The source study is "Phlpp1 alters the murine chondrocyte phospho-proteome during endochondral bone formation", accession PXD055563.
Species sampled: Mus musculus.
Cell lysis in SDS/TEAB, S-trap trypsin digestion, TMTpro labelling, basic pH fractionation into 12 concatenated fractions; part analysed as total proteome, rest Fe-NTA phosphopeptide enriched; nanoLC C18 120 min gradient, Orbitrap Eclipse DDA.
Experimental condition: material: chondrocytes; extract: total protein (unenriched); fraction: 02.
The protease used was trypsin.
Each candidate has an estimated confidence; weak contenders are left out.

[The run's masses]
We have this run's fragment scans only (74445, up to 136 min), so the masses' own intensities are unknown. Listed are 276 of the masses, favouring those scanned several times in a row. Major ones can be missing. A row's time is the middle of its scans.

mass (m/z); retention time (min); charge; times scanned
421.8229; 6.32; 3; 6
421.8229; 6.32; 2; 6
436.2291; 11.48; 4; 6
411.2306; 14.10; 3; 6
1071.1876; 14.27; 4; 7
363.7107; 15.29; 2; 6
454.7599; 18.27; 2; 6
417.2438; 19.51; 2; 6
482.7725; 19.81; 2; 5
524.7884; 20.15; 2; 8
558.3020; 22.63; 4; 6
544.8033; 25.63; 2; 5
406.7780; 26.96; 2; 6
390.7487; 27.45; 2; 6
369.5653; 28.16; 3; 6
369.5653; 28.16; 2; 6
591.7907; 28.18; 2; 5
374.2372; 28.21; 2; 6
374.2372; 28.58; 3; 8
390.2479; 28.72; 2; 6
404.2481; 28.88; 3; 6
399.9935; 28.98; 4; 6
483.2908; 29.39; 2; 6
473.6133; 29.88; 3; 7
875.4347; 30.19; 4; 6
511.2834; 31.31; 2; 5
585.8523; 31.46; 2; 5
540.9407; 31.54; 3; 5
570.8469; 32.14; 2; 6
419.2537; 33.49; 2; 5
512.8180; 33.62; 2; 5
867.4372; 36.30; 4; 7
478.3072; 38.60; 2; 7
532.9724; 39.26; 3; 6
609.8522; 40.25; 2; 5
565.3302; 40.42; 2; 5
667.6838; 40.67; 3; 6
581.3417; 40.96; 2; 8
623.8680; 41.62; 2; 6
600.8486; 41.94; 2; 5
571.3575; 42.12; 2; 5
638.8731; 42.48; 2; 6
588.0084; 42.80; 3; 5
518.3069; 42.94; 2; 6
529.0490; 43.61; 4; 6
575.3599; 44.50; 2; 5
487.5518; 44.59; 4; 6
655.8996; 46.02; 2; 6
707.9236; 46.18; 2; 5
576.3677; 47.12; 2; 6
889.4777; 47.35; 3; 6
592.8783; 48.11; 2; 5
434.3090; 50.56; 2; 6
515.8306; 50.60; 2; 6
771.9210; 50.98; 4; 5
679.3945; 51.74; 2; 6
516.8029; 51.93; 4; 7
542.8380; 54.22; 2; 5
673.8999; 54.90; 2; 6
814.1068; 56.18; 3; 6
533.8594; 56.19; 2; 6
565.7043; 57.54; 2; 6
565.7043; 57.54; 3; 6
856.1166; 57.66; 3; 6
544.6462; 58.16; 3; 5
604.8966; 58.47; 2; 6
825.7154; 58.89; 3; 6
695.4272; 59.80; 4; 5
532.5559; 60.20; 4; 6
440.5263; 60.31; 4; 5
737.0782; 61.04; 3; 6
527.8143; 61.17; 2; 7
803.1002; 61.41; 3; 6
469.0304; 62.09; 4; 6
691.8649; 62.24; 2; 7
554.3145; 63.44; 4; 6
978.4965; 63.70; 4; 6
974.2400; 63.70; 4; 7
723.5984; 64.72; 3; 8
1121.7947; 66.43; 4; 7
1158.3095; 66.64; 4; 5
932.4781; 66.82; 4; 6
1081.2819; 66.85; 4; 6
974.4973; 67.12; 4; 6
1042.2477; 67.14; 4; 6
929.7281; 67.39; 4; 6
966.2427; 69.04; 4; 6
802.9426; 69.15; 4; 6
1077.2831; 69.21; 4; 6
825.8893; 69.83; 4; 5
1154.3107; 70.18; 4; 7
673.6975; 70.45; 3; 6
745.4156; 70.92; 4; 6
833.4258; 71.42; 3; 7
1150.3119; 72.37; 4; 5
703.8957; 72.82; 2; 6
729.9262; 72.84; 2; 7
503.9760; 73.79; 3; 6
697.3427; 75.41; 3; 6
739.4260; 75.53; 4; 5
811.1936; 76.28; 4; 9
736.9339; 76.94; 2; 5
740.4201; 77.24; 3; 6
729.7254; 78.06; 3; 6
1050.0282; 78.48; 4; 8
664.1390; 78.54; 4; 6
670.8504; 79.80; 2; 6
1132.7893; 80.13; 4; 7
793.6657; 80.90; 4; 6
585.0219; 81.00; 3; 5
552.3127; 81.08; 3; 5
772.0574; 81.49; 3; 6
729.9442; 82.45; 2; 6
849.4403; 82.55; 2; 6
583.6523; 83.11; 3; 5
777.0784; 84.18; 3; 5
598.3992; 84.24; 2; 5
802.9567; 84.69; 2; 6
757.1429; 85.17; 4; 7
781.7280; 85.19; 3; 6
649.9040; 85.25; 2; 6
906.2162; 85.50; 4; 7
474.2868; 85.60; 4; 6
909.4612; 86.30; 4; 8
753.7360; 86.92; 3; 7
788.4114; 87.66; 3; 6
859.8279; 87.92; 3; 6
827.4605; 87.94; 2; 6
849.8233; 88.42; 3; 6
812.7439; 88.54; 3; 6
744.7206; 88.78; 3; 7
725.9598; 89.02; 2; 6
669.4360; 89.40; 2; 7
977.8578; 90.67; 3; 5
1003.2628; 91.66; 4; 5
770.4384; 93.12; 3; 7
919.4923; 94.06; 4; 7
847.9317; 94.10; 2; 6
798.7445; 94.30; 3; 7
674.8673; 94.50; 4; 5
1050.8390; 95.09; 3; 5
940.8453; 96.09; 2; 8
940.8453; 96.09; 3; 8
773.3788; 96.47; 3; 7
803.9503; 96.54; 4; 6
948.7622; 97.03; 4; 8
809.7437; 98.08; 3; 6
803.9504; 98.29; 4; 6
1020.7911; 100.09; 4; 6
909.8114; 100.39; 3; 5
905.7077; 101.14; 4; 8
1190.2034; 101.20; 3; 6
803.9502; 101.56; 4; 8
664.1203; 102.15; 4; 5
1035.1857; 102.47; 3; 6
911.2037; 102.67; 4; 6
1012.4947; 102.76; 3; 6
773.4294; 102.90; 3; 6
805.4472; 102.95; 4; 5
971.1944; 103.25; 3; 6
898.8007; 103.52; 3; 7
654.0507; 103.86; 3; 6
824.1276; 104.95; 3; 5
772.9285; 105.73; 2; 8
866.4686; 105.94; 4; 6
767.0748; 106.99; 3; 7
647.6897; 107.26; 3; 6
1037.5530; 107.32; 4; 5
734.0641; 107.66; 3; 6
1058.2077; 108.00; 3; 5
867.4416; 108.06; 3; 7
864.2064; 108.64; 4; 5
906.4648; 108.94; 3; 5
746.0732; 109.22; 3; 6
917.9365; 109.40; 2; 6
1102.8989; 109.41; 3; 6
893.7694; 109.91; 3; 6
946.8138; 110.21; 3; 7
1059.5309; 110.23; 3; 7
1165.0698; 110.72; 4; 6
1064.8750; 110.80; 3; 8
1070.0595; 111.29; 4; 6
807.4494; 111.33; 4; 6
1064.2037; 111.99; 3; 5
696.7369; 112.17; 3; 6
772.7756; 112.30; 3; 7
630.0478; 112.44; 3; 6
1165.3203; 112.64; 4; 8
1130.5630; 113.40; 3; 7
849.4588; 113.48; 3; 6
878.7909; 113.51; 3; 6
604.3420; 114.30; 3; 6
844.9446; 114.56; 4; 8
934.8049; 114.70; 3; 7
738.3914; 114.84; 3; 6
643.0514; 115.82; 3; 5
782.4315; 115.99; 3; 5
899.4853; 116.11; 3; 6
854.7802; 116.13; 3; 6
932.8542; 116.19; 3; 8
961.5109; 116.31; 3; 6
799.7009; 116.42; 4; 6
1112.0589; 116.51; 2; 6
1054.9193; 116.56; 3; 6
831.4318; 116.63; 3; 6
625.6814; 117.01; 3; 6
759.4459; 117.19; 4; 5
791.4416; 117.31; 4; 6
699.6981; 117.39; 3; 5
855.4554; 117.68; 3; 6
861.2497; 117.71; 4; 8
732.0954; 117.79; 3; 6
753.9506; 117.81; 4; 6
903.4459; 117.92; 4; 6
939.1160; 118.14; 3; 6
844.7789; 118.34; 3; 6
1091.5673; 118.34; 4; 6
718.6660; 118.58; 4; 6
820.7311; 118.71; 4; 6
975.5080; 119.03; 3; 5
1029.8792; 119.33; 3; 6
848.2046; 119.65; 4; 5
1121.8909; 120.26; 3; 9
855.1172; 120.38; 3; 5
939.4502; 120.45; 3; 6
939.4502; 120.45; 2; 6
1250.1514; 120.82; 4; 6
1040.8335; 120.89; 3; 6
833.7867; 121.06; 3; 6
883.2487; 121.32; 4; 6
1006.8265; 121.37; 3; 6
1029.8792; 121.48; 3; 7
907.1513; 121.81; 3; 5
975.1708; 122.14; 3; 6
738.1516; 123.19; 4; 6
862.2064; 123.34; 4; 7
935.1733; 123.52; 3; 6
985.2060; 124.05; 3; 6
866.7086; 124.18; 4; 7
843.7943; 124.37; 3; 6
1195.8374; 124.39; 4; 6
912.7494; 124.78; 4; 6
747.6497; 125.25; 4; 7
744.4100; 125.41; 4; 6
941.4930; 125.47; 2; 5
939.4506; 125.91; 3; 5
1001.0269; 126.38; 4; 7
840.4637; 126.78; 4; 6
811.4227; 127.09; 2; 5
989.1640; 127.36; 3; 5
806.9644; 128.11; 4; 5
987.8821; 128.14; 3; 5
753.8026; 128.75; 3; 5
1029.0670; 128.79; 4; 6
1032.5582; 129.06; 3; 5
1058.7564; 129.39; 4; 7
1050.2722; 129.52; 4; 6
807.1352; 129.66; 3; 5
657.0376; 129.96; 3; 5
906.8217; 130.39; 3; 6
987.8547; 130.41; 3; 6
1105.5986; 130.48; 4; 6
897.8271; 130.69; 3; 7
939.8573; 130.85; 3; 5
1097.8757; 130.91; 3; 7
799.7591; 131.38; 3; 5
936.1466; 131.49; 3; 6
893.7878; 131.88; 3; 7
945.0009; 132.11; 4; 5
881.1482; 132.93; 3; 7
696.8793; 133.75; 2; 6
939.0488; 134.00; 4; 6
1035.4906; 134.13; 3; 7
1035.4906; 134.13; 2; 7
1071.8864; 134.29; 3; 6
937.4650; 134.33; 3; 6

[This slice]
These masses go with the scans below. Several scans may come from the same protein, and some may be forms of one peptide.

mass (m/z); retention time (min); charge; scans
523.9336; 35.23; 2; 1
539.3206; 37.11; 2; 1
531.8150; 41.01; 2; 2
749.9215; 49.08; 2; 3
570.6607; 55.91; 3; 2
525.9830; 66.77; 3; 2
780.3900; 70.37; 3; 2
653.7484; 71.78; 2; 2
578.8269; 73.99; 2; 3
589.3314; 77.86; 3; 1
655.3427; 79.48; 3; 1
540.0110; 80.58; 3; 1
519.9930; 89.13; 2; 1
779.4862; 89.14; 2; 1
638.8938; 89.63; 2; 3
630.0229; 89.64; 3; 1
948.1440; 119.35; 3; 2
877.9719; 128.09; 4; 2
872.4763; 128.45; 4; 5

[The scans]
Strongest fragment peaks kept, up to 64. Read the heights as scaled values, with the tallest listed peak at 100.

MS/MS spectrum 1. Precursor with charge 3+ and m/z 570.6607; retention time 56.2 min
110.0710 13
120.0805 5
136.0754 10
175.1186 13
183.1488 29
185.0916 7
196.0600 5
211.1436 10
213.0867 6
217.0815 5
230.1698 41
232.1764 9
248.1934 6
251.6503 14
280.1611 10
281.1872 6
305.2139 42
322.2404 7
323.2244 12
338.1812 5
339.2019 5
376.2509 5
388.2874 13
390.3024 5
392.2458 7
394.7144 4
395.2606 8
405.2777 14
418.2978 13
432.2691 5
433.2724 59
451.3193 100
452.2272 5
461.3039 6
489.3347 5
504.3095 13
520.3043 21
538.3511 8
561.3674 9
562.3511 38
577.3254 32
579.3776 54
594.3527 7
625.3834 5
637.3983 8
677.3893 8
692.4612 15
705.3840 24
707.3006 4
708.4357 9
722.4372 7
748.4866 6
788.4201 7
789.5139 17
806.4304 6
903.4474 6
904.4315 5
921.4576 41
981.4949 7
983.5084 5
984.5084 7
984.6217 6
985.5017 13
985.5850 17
Interpretation: [TMTpro]-QSGQTDPLQK[TMTpro] - confident, 99%
Protein: Ras GTPase-activating-like protein IQGAP1 (Iqgap1, Q9JKF1)
Peaks accounted for:
ion	m/z
y1	451.3193
b1	433.2724
y2	579.3776
whole tag	305.2139
b6	921.4576
y2-NH3	562.3511
b3	577.3254
int PL-CO	183.1488
b4	705.3840
b2	520.3043
y4	789.5139
y3	692.4612
a1	405.2777
int PL	211.1436
y2-H2O	561.3674
a4	677.3893
y4^2	395.2606
int DP-CO	185.0916
b5-H2O	788.4201
b6-H2O	903.4474
b5	806.4304
int DP	213.0867
int PLQ	339.2019
int TD	217.0815
b6-NH3	904.4315

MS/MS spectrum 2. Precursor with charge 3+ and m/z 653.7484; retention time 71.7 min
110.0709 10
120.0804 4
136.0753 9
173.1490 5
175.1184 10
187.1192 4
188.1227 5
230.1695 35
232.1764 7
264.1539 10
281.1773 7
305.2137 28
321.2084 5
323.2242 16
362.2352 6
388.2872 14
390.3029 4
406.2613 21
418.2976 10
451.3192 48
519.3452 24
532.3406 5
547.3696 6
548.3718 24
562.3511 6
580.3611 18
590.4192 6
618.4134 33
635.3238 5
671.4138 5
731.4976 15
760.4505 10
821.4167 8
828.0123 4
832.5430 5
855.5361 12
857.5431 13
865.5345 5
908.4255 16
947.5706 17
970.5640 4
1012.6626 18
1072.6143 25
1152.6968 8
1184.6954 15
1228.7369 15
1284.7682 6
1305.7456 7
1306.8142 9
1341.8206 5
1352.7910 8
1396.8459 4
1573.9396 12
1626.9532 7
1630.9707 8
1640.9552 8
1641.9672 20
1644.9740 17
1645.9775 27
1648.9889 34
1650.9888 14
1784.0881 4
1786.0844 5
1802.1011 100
Interpretation: [TMTpro]-TLVITDK[TMTpro]EK[TMTpro] - confident, 99%
Protein: Large ribosomal subunit protein eL38 (Rpl38, Q9JJI8)
Peaks accounted for:
ion	m/z
y1	451.3192
b3	618.4134
whole tag	305.2137
b2	519.3452
b1	406.2613
y3	1012.6626
y2	580.3611
b6	947.5706
y5	1228.7369
b4	731.4976
y2-H2O	562.3511
a3	590.4192
y6	1341.8206
y6^2	671.4138
b5	832.5430

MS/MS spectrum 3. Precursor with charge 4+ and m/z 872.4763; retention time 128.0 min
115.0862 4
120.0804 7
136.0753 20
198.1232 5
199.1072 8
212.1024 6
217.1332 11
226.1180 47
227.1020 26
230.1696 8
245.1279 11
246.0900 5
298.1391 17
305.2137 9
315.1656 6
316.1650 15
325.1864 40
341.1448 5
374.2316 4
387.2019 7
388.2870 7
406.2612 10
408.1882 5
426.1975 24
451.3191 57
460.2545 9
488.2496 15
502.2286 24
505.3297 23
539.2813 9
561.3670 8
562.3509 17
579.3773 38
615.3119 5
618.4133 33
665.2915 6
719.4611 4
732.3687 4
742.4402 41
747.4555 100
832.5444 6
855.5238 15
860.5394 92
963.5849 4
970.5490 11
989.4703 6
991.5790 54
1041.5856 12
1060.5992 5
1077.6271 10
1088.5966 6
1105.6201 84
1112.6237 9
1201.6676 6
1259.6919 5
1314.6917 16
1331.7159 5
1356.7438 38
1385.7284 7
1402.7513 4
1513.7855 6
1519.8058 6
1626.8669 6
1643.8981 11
Interpretation: [TMTpro]-TVLELMNPEAQLPQVYPFAADLYQK[TMTpro] - confident, 99%
Protein: Ras GTPase-activating-like protein IQGAP1 (Iqgap1, Q9JKF1)
Peaks accounted for:
ion	m/z
b4	747.4555
b5	860.5394
b7	1105.6201
y1	451.3191
b6	991.5790
int PQ	226.1180
y3	742.4402
int PQV	325.1864
y2	579.3773
y9	1356.7438
b3	618.4133
int PE	227.1020
int PEAQ	426.1975
int PFAAD	502.2286
b2	505.3297
imm. Y	136.0753
y2-NH3	562.3509
int PEA	298.1391
b9-NH3	1314.6917
int PFA	316.1650
y4	855.5238
int PQVY	488.2496
y6	1041.5856
int PF	245.1279
y5	970.5490
b12	1643.8981
int PF-CO	217.1332
b1	406.2612
a7	1077.6271
whole tag	305.2137
int PEAQL	539.2813
y7	1112.6237
int PE-CO	199.1072
y2-H2O	561.3670
imm. F	120.0804
int PFAA	387.2019
b10-NH3	1385.7284
b11-NH3	1513.7855
y10	1519.8058
b7-NH3	1088.5966
b12-NH3	1626.8669
a5	832.5444
int NP	212.1024
int PQ-CO	198.1232
int PFAADL	615.3119
b9	1331.7159
int NPE	341.1448
int YPF	408.1882
y8	1259.6919
int MN	246.0900
a6	963.5849
a4	719.4611
b10	1402.7513
int PQVYPF	732.3687

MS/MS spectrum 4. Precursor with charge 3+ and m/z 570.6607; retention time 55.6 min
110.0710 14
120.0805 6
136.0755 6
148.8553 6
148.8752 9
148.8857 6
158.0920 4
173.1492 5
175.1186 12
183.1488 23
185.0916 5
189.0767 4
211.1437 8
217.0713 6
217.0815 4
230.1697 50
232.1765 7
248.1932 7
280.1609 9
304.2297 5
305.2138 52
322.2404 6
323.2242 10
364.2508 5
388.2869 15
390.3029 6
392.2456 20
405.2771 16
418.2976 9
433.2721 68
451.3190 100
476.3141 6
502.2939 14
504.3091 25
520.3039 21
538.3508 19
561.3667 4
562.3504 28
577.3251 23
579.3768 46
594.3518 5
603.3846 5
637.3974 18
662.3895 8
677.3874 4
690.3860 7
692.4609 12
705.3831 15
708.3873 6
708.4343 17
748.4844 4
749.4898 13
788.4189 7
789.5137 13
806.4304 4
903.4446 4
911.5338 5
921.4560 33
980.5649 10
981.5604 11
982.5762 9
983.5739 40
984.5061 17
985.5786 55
The same precursor as scan 1. The peaks in common include that scan's b3, b4, b5, b6, y1, y2, y3 and y4.
Interpretation: [TMTpro]-QSGQTDPLQK[TMTpro] - confident, 99%
Protein: Ras GTPase-activating-like protein IQGAP1 (Iqgap1, Q9JKF1)
Peaks accounted for:
ion	m/z
y1	451.3190
b1	433.2721
whole tag	305.2138
y2	579.3768
b6	921.4560
y2-NH3	562.3504
b3	577.3251
b2	520.3039
a1	405.2771
b4	705.3831
b2-H2O	502.2939
y4	789.5137
y3	692.4609
b5-H2O	788.4189
a4	677.3874
y2-H2O	561.3667
b5	806.4304
b6-H2O	903.4446

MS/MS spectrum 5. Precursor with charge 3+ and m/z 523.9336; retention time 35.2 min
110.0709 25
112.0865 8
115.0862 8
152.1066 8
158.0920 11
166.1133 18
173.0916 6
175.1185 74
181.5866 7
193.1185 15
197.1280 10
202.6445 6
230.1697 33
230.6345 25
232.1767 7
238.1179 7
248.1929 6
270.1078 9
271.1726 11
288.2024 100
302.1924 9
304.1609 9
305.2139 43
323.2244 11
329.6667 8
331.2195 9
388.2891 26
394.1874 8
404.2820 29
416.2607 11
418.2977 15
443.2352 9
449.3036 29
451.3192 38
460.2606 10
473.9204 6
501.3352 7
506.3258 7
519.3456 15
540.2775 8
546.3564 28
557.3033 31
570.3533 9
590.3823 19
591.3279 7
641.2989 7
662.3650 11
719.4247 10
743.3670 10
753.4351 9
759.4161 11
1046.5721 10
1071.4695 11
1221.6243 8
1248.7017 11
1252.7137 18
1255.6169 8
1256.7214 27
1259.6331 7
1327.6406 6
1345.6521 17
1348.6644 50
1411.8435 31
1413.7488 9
Interpretation: [TMTpro]-LTAEEM[Oxidation]DERR - confident, 99%
Protein: Ras GTPase-activating-like protein IQGAP1 (Iqgap1, Q9JKF1)
Peaks accounted for:
ion	m/z
y1	175.1185
whole tag	305.2139
y3^2	230.6345
b3	590.3823
y2^2	166.1133
b1	418.2977
b2	519.3456
y1-NH3	158.0920
b4	719.4247
y3	460.2606
y3-NH3	443.2352
y2	331.2195
imm. R-NH3	112.0865
b2-H2O	501.3352

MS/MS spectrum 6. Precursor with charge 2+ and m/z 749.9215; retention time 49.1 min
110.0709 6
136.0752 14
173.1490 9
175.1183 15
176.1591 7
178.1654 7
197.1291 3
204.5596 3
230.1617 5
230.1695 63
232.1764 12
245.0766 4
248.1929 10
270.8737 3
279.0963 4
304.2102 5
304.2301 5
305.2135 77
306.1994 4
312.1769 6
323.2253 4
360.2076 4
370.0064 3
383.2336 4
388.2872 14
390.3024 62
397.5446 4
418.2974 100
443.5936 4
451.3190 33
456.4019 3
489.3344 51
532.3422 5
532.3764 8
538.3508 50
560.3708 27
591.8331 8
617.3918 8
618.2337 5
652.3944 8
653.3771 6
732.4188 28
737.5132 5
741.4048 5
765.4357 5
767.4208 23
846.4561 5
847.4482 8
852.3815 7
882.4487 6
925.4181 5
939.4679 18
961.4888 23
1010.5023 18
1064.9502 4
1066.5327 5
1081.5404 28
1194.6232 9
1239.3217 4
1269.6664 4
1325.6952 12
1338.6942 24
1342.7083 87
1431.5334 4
Interpretation: [TMTpro]-LAAGDNN[Deamidated]SK[TMTpro] - fairly confident, 85%; else [TMTpro]-LAAGDN[Deamidated]NSK[TMTpro] - doubtful, 15%
The peaks do not settle the modification site.
Protein: Ras GTPase-activating-like protein IQGAP1 (Iqgap1, Q9JKF1)
Peaks accounted for (top candidate):
ion	m/z
b1	418.2974
whole tag	305.2135
a1	390.3024
b2	489.3344
y2	538.3508
y1	451.3190
b5	732.4188
y8	1081.5404
b3	560.3708
y4	767.4208
b7	961.4888
y6	939.4679
y7	1010.5023
b4	617.3918
a3	532.3764
y3	653.3771
y5	882.4487
b6	846.4561
prec-NH3^2	741.4048

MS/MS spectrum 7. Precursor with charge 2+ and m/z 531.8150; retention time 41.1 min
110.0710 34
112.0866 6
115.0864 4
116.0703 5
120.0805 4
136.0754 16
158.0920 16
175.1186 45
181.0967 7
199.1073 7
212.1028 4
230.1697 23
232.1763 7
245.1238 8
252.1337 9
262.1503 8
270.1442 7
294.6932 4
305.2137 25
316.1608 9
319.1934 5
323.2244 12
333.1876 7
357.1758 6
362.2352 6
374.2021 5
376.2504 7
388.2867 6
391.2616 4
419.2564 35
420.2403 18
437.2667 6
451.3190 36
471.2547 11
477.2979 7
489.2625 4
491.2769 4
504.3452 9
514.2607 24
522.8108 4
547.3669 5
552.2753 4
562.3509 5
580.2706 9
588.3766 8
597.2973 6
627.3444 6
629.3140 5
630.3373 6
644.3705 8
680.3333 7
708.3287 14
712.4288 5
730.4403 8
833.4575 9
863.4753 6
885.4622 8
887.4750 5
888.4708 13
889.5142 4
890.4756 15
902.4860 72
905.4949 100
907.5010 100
Interpretation: [TMTpro]-NLPTASR - fairly confident, 90%
Protein: RAD50-interacting protein 1 (Rint1, Q8BZ36)
Peaks accounted for:
ion	m/z
y1	175.1186
b1	419.2564
whole tag	305.2137
y5-NH3	514.2607
y1-NH3	158.0920
a2	504.3452
y3-NH3	316.1608
int PTA-H2O	252.1337
y2-NH3	245.1238
b4	730.4403
y2	262.1503
y6	644.3705
y3	333.1876
int PTA	270.1442
imm. R-NH3	112.0866
int PTAS	357.1758
y6-NH3	627.3444
b4-H2O	712.4288
prec-H2O^2	522.8108
a1	391.2616

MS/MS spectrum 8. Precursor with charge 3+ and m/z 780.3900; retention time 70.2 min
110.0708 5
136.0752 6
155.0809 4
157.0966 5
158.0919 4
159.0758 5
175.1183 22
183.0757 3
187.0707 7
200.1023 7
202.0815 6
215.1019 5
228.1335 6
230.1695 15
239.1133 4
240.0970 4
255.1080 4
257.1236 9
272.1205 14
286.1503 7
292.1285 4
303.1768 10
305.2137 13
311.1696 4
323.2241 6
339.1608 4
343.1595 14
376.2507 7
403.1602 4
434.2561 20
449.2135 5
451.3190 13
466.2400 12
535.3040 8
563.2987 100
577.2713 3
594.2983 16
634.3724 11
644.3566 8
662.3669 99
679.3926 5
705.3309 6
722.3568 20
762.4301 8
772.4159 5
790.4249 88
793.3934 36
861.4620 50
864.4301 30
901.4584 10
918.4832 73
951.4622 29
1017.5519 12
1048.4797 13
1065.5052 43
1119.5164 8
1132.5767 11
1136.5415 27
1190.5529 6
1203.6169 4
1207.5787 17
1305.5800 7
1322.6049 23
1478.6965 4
Interpretation: [TMTpro]-EEVQAGVDAANSAAQQYQR - confident, 99%
Protein: Ras GTPase-activating-like protein IQGAP1 (Iqgap1, Q9JKF1)
Peaks accounted for:
ion	m/z
b2	563.2987
b3	662.3669
b4	790.4249
b6	918.4832
b5	861.4620
y9	1065.5052
y6	793.3934
y7	864.4301
y8	951.4622
y10	1136.5415
y12	1322.6049
y1	175.1183
b1	434.2561
y5	722.3568
y11	1207.5787
y4	594.2983
int AGVD	343.1595
y9-NH3	1048.4797
whole tag	305.2137
y3	466.2400
b7	1017.5519
a3	634.3724
b8	1132.5767
y2	303.1768
b6-NH3	901.4584
int QQ	257.1236
y10-NH3	1119.5164
b3-H2O	644.3566
a2	535.3040
a4	762.4301
y2-NH3	286.1503
y12-NH3	1305.5800
int QA	200.1023
int DA	187.0707
imm. Y	136.0752
int VQ	228.1335
int NS	202.0815
y11-NH3	1190.5529
y5-NH3	705.3309
int VD	215.1019
int SA	159.0758
b4-H2O	772.4159
y3-NH3	449.2135
int GV	157.0966
y1-NH3	158.0919
b9	1203.6169
y14	1478.6965
int QY	292.1285
y4-NH3	577.2713

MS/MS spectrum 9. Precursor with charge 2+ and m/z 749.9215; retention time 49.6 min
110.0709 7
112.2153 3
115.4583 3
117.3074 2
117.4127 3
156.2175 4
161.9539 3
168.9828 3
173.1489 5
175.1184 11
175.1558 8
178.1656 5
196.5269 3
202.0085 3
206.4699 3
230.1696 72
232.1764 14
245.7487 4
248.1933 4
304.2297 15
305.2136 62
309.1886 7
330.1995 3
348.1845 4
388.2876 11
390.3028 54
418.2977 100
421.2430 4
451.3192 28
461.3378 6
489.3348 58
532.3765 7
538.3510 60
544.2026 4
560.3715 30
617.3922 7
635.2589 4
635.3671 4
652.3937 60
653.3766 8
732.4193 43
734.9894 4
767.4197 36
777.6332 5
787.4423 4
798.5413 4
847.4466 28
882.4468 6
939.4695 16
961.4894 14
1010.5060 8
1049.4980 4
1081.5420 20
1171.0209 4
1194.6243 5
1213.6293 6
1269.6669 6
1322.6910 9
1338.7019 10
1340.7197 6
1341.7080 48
The same precursor as scan 6. A modification may sit on another residue here, which would move the fragments between the two sites. The peaks in common include scan 6's b7, y1, y2, y4, y5, y6, y7 and y8.
Interpretation: [TMTpro]-LAAGDN[Deamidated]NSK[TMTpro] - confident, 98%
Protein: Ras GTPase-activating-like protein IQGAP1 (Iqgap1, Q9JKF1)
Peaks accounted for:
ion	m/z
b1	418.2977
whole tag	305.2136
y2	538.3510
y3	652.3937
b2	489.3348
a1	390.3028
b5	732.4193
y4	767.4197
b3	560.3715
b6	847.4466
y1	451.3192
y8	1081.5420
y6	939.4695
b7	961.4894
y7	1010.5060
b4	617.3922
a3	532.3765
y5	882.4468
a2	461.3378
y3-NH3	635.3671

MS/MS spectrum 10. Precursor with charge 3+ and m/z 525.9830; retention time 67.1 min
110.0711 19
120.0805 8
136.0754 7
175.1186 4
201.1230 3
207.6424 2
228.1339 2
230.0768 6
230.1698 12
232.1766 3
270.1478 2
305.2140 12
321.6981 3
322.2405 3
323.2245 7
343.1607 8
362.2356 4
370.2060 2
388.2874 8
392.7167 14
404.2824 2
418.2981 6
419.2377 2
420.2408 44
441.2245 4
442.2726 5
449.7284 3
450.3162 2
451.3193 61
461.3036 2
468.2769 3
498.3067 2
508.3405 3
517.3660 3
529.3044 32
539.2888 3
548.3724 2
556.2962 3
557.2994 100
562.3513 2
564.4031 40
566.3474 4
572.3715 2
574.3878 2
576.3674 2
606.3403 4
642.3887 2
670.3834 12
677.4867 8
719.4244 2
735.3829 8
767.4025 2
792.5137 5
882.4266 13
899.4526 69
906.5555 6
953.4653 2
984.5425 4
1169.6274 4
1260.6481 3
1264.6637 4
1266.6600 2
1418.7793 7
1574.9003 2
Interpretation: [TMTpro]-DHINDIIK[TMTpro] - confident, 99%
Protein: Ras GTPase-activating-like protein IQGAP1 (Iqgap1, Q9JKF1)
Peaks accounted for:
ion	m/z
b2	557.2994
b5	899.4526
y1	451.3193
b1	420.2408
y2	564.4031
a2	529.3044
imm. H	110.0711
b4^2	392.7167
b5-NH3	882.4266
b3	670.3834
whole tag	305.2140
int IND	343.1607
y3	677.4867
y5	906.5555
int ND	230.0768
y4	792.5137
b5-H2O^2	441.2245
b2-H2O	539.2888
a3	642.3887
int IN	228.1339
b4-NH3	767.4025
b2-H2O^2	270.1478

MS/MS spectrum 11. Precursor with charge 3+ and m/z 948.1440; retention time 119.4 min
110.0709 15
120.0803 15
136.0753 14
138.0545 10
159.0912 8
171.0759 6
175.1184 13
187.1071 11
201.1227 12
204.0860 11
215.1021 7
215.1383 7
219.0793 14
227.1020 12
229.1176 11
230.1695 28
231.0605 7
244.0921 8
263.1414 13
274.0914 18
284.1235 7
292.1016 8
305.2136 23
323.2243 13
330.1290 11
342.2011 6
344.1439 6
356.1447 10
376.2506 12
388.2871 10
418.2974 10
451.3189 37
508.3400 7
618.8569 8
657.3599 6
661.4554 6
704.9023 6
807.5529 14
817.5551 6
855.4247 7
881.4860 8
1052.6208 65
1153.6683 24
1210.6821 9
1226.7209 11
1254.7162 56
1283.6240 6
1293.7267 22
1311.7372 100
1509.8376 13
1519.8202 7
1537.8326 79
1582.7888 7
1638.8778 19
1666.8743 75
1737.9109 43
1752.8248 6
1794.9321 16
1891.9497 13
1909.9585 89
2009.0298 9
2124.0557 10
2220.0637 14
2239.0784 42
Interpretation: [TMTpro]-AK[TMTpro]EDTTGPEEAGDVDDLLDMI - confident, 99%
Protein: X-ray repair cross-complementing protein 5 (Xrcc5, P27641)
Peaks accounted for:
ion	m/z
b7	1311.7372
b13	1909.9585
b9	1537.8326
b10	1666.8743
b4	1052.6208
b6	1254.7162
b11	1737.9109
b16	2239.0784
b5	1153.6683
whole tag	305.2136
b7-H2O	1293.7267
a10	1638.8778
b12	1794.9321
y2	263.1414
a9	1509.8376
b13-H2O	1891.9497
b1	376.2506
int PE	227.1020
int DL-CO	201.1227
int DL	229.1176
int EEA	330.1290
int DV-CO	187.1071
a6	1226.7209
b15	2124.0557
int PEE	356.1447
b14	2009.0298
b6-H2O^2	618.8569
int AGD	244.0921
int DD	231.0605
int DV	215.1021
int GPE	284.1235
b9-H2O	1519.8202
int DLL	342.2011
int DDL	344.1439
b8^2	704.9023

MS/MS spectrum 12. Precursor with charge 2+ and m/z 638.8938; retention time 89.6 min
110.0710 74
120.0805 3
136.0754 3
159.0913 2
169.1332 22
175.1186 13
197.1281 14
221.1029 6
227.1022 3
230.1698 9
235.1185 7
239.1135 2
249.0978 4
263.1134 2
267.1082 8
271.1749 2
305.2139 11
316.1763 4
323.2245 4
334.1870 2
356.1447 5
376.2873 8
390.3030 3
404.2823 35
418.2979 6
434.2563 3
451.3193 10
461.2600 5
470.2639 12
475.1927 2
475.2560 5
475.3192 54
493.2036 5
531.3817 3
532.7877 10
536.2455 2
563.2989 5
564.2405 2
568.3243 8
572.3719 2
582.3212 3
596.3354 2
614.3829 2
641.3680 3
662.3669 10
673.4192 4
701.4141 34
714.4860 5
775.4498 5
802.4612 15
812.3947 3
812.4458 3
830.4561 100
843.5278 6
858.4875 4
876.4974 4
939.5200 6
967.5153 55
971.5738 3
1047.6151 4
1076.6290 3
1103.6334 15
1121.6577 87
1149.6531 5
Interpretation: [TMTpro]-EEVITLIR - fairly confident, 90%
Protein: Ras GTPase-activating-like protein IQGAP1 (Iqgap1, Q9JKF1)
Peaks accounted for:
ion	m/z
y1	175.1186
whole tag	305.2139
b3	662.3669
y7	843.5278
b2	563.2989
y6	714.4860
b4	775.4498
b5	876.4974
b5-H2O	858.4875
b1	434.2563
b6-H2O	971.5738
y2-NH3	271.1749

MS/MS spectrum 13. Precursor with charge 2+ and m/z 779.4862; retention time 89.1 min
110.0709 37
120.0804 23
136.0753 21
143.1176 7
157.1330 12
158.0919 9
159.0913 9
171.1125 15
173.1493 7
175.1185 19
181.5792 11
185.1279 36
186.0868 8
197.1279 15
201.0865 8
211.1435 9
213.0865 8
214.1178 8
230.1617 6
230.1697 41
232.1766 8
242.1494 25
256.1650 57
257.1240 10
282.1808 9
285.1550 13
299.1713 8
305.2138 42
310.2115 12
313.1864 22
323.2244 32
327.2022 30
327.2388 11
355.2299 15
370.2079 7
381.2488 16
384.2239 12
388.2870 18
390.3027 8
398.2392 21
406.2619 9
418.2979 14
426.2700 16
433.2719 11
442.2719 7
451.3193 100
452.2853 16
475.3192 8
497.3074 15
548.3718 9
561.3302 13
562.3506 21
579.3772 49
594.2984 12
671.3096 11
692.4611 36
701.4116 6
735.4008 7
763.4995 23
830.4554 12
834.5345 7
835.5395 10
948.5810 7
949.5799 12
Interpretation: LAAVAAINAAIQK[TMTpro] - confident, 99%
Protein: Ras GTPase-activating-like protein IQGAP1 (Iqgap1, Q9JKF1)
Peaks accounted for:
ion	m/z
y1	451.3193
b3	256.1650
y2	579.3772
whole tag	305.2138
b2	185.1279
y3	692.4611
int AAV	242.1494
y4	763.4995
int AIQ	313.1864
y2-NH3	562.3506
b5	426.2700
b6	497.3074
b4	355.2299
a2	157.1330
int AAIQ	384.2239
a4	327.2388
int NAA	257.1240
int AIN	299.1713
int AAIN	370.2079
y6	948.5810
y5	834.5345

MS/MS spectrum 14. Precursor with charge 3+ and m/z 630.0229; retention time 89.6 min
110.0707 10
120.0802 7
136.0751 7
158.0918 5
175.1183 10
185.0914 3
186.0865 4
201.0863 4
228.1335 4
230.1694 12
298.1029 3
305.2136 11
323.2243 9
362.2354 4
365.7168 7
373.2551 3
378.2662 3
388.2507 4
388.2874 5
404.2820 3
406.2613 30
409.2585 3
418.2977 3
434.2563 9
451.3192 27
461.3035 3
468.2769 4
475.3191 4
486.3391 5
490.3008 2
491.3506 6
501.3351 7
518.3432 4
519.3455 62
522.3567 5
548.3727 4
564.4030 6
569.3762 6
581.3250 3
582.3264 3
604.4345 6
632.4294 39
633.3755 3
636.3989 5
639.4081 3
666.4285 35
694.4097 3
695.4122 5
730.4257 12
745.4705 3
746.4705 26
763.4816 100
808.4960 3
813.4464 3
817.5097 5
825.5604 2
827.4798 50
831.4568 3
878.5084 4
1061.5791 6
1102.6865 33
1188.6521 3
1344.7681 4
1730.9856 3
Interpretation: [TMTpro]-TLINAEDPPM[Oxidation]IVVR - confident, 99%
Protein: Ras GTPase-activating-like protein IQGAP1 (Iqgap1, Q9JKF1)
Peaks accounted for:
ion	m/z
y7-CH4SO	763.4816
b2	519.3455
y7	827.4798
b3	632.4294
y6-CH4SO	666.4285
b1	406.2613
b4	746.4705
y6	730.4257
whole tag	305.2136
y1	175.1183
y6^2	365.7168
b2-H2O	501.3351
a2	491.3506
y5-CH4SO	569.3762
b7	1061.5791
a3	604.4345
y4	486.3391
b5	817.5097
y1-NH3	158.0918
int IN	228.1335
int AE	201.0863
int NA	186.0865
y8-CH4SO	878.5084
y3	373.2551
a1	378.2662
y5	633.3755

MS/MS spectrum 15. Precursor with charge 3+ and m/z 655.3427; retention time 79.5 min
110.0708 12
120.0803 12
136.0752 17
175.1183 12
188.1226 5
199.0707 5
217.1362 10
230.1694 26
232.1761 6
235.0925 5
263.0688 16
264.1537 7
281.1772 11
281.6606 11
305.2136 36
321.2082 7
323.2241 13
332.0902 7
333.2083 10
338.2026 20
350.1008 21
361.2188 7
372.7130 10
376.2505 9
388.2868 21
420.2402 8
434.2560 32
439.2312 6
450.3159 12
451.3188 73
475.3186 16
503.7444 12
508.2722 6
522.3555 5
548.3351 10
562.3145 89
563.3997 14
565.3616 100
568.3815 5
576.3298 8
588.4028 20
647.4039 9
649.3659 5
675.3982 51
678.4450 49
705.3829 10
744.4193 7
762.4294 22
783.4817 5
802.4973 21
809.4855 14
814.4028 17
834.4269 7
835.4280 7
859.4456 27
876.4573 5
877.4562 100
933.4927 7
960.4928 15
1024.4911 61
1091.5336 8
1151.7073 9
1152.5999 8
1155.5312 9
Interpretation: [TMTpro]-EQLSDM[Oxidation]MMINK[TMTpro] - fairly confident, 95%
Protein: Ras GTPase-activating-like protein IQGAP1 (Iqgap1, Q9JKF1)
Peaks accounted for:
ion	m/z
b5	877.4562
y2	565.3616
b2	562.3145
y1	451.3188
b6	1024.4911
b3	675.3982
y3	678.4450
whole tag	305.2136
b1	434.2560
b5-H2O	859.4456
b4	762.4294
int SDM[Oxidation]	350.1008
int DM[Oxidation]	263.0688
b6-CH4SO	960.4928
y4	809.4855
y2-NH3	548.3351
b7	1155.5312
a3	647.4039
b7-CH4SO	1091.5336
b4-H2O	744.4193
int SDM[Oxidation]-H2O	332.0902

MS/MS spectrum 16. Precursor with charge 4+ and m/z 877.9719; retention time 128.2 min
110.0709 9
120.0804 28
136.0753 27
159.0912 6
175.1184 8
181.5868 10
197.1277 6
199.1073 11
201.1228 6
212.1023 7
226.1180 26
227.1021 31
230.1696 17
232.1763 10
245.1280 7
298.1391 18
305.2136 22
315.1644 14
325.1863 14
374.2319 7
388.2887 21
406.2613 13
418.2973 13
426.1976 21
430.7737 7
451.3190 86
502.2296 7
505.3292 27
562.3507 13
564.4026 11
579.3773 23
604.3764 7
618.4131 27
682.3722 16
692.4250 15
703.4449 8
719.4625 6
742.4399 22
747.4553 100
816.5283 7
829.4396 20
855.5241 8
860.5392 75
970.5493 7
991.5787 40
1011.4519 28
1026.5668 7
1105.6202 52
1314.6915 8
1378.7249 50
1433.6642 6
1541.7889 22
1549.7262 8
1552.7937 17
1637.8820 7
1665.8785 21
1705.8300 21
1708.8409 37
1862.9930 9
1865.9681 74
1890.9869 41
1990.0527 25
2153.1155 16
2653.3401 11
Against scan 3, this peptide measures about 21.98 Da heavier. Shared peaks include scan 3's b5, b6, b7, y1, y2, y3, y4 and y5. Shifted by that mass: scan 3's b12 to 1665.8785.
Interpretation: [TMTpro]-TVLELMNPEAQLPQVYPFAADLYQK[TMTpro], carrying a sodium ion in place of a proton (+21.982 Da) at an undetermined site - fairly confident, 90%
Protein: Ras GTPase-activating-like protein IQGAP1 (Iqgap1, Q9JKF1)
Peaks accounted for:
ion	m/z
b4	747.4553
y1	451.3190
b5	860.5392
b7	1105.6202
b14	1890.9869
b6	991.5787
imm. F	120.0804
b3	618.4131
imm. Y	136.0753
b2	505.3292
int PQ	226.1180
b15	1990.0527
y2	579.3773
whole tag	305.2136
y3	742.4399
b12	1665.8785
b11	1552.7937
b16	2153.1155
int PQV	325.1863
y2-NH3	562.3507
b1	406.2613
a14	1862.9930
y4	855.5241
int NP	212.1023
int PFAAD	502.2296
y5	970.5493
a12	1637.8820
int PF	245.1280
a4	719.4625

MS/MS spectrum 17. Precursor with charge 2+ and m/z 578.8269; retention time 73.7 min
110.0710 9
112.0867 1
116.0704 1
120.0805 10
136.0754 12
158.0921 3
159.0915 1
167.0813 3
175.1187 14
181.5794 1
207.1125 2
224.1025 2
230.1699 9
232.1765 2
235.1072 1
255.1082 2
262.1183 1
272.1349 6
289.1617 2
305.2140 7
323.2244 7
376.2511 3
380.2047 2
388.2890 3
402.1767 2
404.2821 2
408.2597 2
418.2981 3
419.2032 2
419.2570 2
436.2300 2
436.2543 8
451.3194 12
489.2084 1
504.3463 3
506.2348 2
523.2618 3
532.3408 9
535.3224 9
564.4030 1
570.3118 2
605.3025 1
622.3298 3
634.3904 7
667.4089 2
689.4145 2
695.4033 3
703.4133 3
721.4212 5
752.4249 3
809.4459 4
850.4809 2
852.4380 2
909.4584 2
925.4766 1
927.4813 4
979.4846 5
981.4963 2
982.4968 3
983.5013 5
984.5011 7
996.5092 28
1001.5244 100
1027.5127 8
Interpretation: [TMTpro]-MVVSFNR - confident, 99%
Protein: Ras GTPase-activating-like protein IQGAP1 (Iqgap1, Q9JKF1) (or a close relative)
Peaks accounted for:
ion	m/z
y1	175.1187
imm. F	120.0805
b2	535.3224
b1	436.2543
whole tag	305.2140
b3	634.3904
y2-NH3	272.1349
b4	721.4212
y4	523.2618
y1-NH3	158.0921
y5	622.3298
b4-H2O	703.4133
y4-NH3	506.2348
a1	408.2597
prec-NH3^2	570.3118
b5-H2O	850.4809
y3-NH3	419.2032
y2	289.1617
y3	436.2300
y5-NH3	605.3025
imm. R-NH3	112.0867

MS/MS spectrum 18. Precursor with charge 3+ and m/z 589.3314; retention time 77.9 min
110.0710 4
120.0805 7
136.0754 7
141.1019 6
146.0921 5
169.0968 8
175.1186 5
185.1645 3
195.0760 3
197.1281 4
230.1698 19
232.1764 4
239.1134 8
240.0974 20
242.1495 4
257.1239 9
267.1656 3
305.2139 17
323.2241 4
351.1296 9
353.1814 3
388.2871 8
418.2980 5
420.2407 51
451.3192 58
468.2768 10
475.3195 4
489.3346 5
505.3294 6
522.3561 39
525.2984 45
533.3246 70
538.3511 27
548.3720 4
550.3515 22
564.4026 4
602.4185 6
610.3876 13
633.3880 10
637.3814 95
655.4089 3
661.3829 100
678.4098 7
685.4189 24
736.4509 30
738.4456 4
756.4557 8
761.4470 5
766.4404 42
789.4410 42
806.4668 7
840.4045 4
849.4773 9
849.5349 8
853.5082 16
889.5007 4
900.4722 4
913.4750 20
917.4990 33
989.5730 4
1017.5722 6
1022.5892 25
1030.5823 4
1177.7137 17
Interpretation: [TMTpro]-YGIQM[Oxidation]PAFSK[TMTpro] - confident, 99%
Protein: Ras GTPase-activating-like protein IQGAP1 (Iqgap1, Q9JKF1) (or a close relative)
Peaks accounted for:
ion	m/z
y1	451.3192
b2	525.2984
b4	766.4404
y2	538.3511
y3	685.4189
b5	913.4750
whole tag	305.2139
y5	853.5082
a3	610.3876
b1	468.2768
b5-CH4SO	849.4773
y4	756.4557
imm. F	120.0805
imm. Y	136.0754
b7-CH4SO	1017.5722
y4-H2O	738.4456

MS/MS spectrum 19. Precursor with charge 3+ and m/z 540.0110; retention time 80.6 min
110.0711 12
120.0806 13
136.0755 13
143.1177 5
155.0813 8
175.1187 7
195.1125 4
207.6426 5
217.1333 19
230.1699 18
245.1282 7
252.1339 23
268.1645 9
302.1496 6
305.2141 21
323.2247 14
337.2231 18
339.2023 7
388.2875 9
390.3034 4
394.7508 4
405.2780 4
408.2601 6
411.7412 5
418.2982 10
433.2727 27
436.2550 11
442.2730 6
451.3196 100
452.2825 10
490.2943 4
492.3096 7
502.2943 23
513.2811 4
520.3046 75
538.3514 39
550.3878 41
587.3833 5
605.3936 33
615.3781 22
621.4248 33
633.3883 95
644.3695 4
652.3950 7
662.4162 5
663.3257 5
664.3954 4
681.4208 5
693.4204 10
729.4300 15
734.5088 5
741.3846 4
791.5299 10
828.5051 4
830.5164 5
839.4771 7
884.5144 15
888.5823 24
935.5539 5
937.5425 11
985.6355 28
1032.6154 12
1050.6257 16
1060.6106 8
Interpretation: [TMTpro]-QSLPPGLAVK[TMTpro] - confident, 99%
Protein: Large ribosomal subunit protein eL38 (Rpl38, Q9JJI8)
Peaks accounted for:
ion	m/z
y1	451.3196
b3	633.3883
b2	520.3046
y2	550.3878
y3	621.4248
a3	605.3936
y7	985.6355
b1	433.2727
y6	888.5823
b2-H2O	502.2943
int PPG	252.1339
b3-H2O	615.3781
whole tag	305.2141
b8-H2O	1050.6257
b6	884.5144
int PPGLA	436.2550
y5	791.5299
int PGL	268.1645
int PG	155.0813
int PGLA	339.2023
a2	492.3096
y4	734.5088
a1	405.2780
int PP	195.1125

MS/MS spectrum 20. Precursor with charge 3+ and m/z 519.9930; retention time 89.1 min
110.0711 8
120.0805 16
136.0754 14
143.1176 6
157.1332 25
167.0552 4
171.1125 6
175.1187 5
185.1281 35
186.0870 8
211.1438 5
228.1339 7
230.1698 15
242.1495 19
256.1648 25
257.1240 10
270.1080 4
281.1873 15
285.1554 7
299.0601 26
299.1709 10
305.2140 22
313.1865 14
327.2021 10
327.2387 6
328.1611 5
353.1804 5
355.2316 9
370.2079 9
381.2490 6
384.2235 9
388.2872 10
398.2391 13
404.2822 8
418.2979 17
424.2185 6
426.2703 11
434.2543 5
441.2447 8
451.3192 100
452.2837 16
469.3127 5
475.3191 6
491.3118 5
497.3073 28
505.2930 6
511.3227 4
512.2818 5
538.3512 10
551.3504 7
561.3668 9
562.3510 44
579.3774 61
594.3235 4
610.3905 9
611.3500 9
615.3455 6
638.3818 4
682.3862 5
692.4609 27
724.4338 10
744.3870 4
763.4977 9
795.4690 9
Same neutral mass as scan 13, in a different charge state and at about the same time. Recurring here: that scan's b3, b4, b5, b6, y1, y2, y3 and y4.
Interpretation: LAAVAAINAAIQK[TMTpro] - confident, 99%
Protein: Ras GTPase-activating-like protein IQGAP1 (Iqgap1, Q9JKF1)
Peaks accounted for:
ion	m/z
y1	451.3192
y2	579.3774
y2-NH3	562.3510
b2	185.1281
b6	497.3073
y3	692.4609
b3	256.1648
a2	157.1332
whole tag	305.2140
int IQ	242.1495
int AIQ	313.1865
b5	426.2703
int AIN	299.1709
int NAA	257.1240
b8	724.4338
y4	763.4977
int AAIN	370.2079
int AAIQ	384.2235
y2-H2O	561.3668
b4	355.2316
b7	610.3905
b9	795.4690
int NA	186.0870
int IN	228.1339
int AV	171.1125
a4	327.2387
int AV-CO	143.1176
a6	469.3127

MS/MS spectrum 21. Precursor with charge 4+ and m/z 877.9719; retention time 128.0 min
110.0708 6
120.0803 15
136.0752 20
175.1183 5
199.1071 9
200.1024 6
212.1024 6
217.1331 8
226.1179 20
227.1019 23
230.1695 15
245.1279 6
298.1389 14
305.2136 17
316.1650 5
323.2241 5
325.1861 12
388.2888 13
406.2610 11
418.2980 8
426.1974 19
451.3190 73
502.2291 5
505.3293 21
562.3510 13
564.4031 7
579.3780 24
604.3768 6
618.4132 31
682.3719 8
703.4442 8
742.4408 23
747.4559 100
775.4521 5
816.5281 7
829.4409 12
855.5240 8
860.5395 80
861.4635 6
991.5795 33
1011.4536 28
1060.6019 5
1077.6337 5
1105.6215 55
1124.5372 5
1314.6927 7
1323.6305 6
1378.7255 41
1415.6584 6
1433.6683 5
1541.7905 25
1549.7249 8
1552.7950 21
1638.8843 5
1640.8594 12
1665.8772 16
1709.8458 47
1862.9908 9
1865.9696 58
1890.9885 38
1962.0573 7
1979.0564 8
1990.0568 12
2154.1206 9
Same precursor as scan 16 and at about the same time. A modification may sit on another residue here, which would move the fragments between the two sites. Shared peaks include that scan's b4, b5, b6, b7, y1, y2, y3 and y4.
Interpretation: [TMTpro]-TVLELMNPEAQLPQVYPFAADLYQK[TMTpro] + a sodium ion in place of a proton (+21.982 Da) (site open) - fairly confident, 90%
Protein: Ras GTPase-activating-like protein IQGAP1 (Iqgap1, Q9JKF1)
Peaks accounted for:
ion	m/z
b4	747.4559
b5	860.5395
y1	451.3190
y13	1865.9696
b7	1105.6215
y9	1378.7255
b6	991.5795
b3	618.4132
y10	1541.7905
y2	579.3780
int PE	227.1019
y3	742.4408
b2	505.3293
int PQ	226.1179
imm. Y	136.0752
int PEAQ	426.1974
whole tag	305.2136
imm. F	120.0803
int PEA	298.1389
y2-NH3	562.3510
y11	1640.8594
int PQV	325.1861
b1	406.2610
int PE-CO	199.1071
y4	855.5240
int PF-CO	217.1331
y14	1979.0564
b9-NH3	1314.6927
int NP	212.1024
int PF	245.1279
int AQ	200.1024
int PFA	316.1650
a7	1077.6337

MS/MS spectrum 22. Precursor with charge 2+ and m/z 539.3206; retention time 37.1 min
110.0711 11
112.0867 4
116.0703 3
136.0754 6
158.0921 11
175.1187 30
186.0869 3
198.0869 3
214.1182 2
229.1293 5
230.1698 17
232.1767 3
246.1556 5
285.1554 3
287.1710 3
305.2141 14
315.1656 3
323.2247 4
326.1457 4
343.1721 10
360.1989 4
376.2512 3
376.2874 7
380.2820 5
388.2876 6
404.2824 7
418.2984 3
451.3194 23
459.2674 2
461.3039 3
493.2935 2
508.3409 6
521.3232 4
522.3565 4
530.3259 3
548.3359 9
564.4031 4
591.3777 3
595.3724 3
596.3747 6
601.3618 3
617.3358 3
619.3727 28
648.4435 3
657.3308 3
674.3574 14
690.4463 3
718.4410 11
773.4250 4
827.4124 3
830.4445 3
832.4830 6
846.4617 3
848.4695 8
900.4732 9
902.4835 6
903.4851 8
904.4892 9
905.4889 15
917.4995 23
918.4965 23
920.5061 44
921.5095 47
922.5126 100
Interpretation: [TMTpro]-VGSAVNAR - confident, 99%
Protein: RAD50-interacting protein 1 (Rint1, Q8BZ36)
Peaks accounted for:
ion	m/z
y1	175.1187
b4	619.3727
y7	674.3574
whole tag	305.2141
y1-NH3	158.0921
b5	718.4410
y3-NH3	343.1721
b3	548.3359
b1	404.2824
a1	376.2874
b6	832.4830
y2	246.1556
y2-NH3	229.1293
y3	360.1989
imm. R-NH3	112.0867
b4-H2O	601.3618
a4	591.3777
int GSAV	315.1656
int AVN	285.1554
y6	617.3358
b2	461.3039
y7-NH3	657.3308
a5	690.4463
b3-H2O	530.3259
y4	459.2674

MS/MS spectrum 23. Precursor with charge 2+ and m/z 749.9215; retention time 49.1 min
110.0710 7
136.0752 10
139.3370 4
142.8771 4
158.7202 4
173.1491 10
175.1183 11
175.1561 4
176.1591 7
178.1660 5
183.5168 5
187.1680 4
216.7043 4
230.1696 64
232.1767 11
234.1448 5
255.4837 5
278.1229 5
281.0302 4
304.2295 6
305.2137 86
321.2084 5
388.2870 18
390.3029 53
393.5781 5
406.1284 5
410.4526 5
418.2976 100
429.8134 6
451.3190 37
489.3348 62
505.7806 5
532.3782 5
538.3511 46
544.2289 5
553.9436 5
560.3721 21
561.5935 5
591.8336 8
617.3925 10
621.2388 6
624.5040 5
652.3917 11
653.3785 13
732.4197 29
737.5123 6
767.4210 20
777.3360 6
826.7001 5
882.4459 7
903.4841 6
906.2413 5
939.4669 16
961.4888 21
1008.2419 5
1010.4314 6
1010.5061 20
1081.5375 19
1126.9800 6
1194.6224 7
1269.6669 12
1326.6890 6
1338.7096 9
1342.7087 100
The same precursor as scan 6 and at about the same time. Recurring here: scan 6's y1, y2, y3, y4, y5, y6, y7 and y8.
Interpretation: [TMTpro]-LAAGDNN[Deamidated]SK[TMTpro] - fairly confident, 95%
Protein: Ras GTPase-activating-like protein IQGAP1 (Iqgap1, Q9JKF1)
Peaks accounted for:
ion	m/z
b1	418.2976
whole tag	305.2137
b2	489.3348
a1	390.3029
y2	538.3511
y1	451.3190
b5	732.4197
b3	560.3721
b7	961.4888
y4	767.4210
y7	1010.5061
y8	1081.5375
y6	939.4669
y3	653.3785
b4	617.3925
y5	882.4459
a3	532.3782

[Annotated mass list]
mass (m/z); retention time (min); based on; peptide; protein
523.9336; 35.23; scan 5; [TMTpro]-LTAEEM[Oxidation]DERR; Iqgap1
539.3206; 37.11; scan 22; [TMTpro]-VGSAVNAR; Rint1
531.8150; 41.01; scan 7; [TMTpro]-NLPTASR; Rint1
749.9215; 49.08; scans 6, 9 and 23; [TMTpro]-LAAGDN[Deamidated]NSK[TMTpro]; Iqgap1
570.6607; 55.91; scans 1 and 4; [TMTpro]-QSGQTDPLQK[TMTpro]; Iqgap1
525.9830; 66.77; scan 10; [TMTpro]-DHINDIIK[TMTpro]; Iqgap1
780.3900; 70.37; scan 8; [TMTpro]-EEVQAGVDAANSAAQQYQR; Iqgap1
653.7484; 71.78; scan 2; [TMTpro]-TLVITDK[TMTpro]EK[TMTpro]; Rpl38
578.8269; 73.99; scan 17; [TMTpro]-MVVSFNR; Iqgap1 (or a close relative)
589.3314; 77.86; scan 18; [TMTpro]-YGIQM[Oxidation]PAFSK[TMTpro]; Iqgap1 (or a close relative)
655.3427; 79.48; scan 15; [TMTpro]-EQLSDM[Oxidation]MMINK[TMTpro]; Iqgap1
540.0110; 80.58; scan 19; [TMTpro]-QSLPPGLAVK[TMTpro]; Rpl38
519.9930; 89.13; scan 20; LAAVAAINAAIQK[TMTpro]; Iqgap1
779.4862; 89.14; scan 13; LAAVAAINAAIQK[TMTpro]; Iqgap1
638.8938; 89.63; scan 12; [TMTpro]-EEVITLIR; Iqgap1
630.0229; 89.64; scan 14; [TMTpro]-TLINAEDPPM[Oxidation]IVVR; Iqgap1
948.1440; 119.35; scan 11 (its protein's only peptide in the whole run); [TMTpro]-AK[TMTpro]EDTTGPEEAGDVDDLLDMI; Xrcc5 (rests on one peptide)
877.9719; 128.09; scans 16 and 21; [TMTpro]-TVLELMNPEAQLPQVYPFAADLYQK[TMTpro] and a sodium ion in place of a proton (+21.982 Da), position not fixed by the fragments; Iqgap1
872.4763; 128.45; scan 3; [TMTpro]-TVLELMNPEAQLPQVYPFAADLYQK[TMTpro]; Iqgap1

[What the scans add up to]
- Scans 1, 3, 4, 5, 6, 8, 9, 10, 12, 13, 14, 15, 16, 17, 18, 20, 21 and 23: 12 peptides of Ras GTPase-activating-like protein IQGAP1 (Iqgap1, Q9JKF1). These scans cover residues 26-35, 192-201, 359-387, 389-401, 407-431, 676-684, 834-841, 857-870, 894-901, 943-953 and 1054-1060 of its 1657 residues. 2 of the peptides could also come from a close relative.
- Scans 2 and 19: 2 peptides of Large ribosomal subunit protein eL38 (Rpl38, Q9JJI8). These scans cover residues 44-52 and 58-67 of its 70 residues.
- Scans 7 and 22: 2 peptides of RAD50-interacting protein 1 (Rint1, Q8BZ36). These scans cover residues 362-369 and 495-501 of its 792 residues.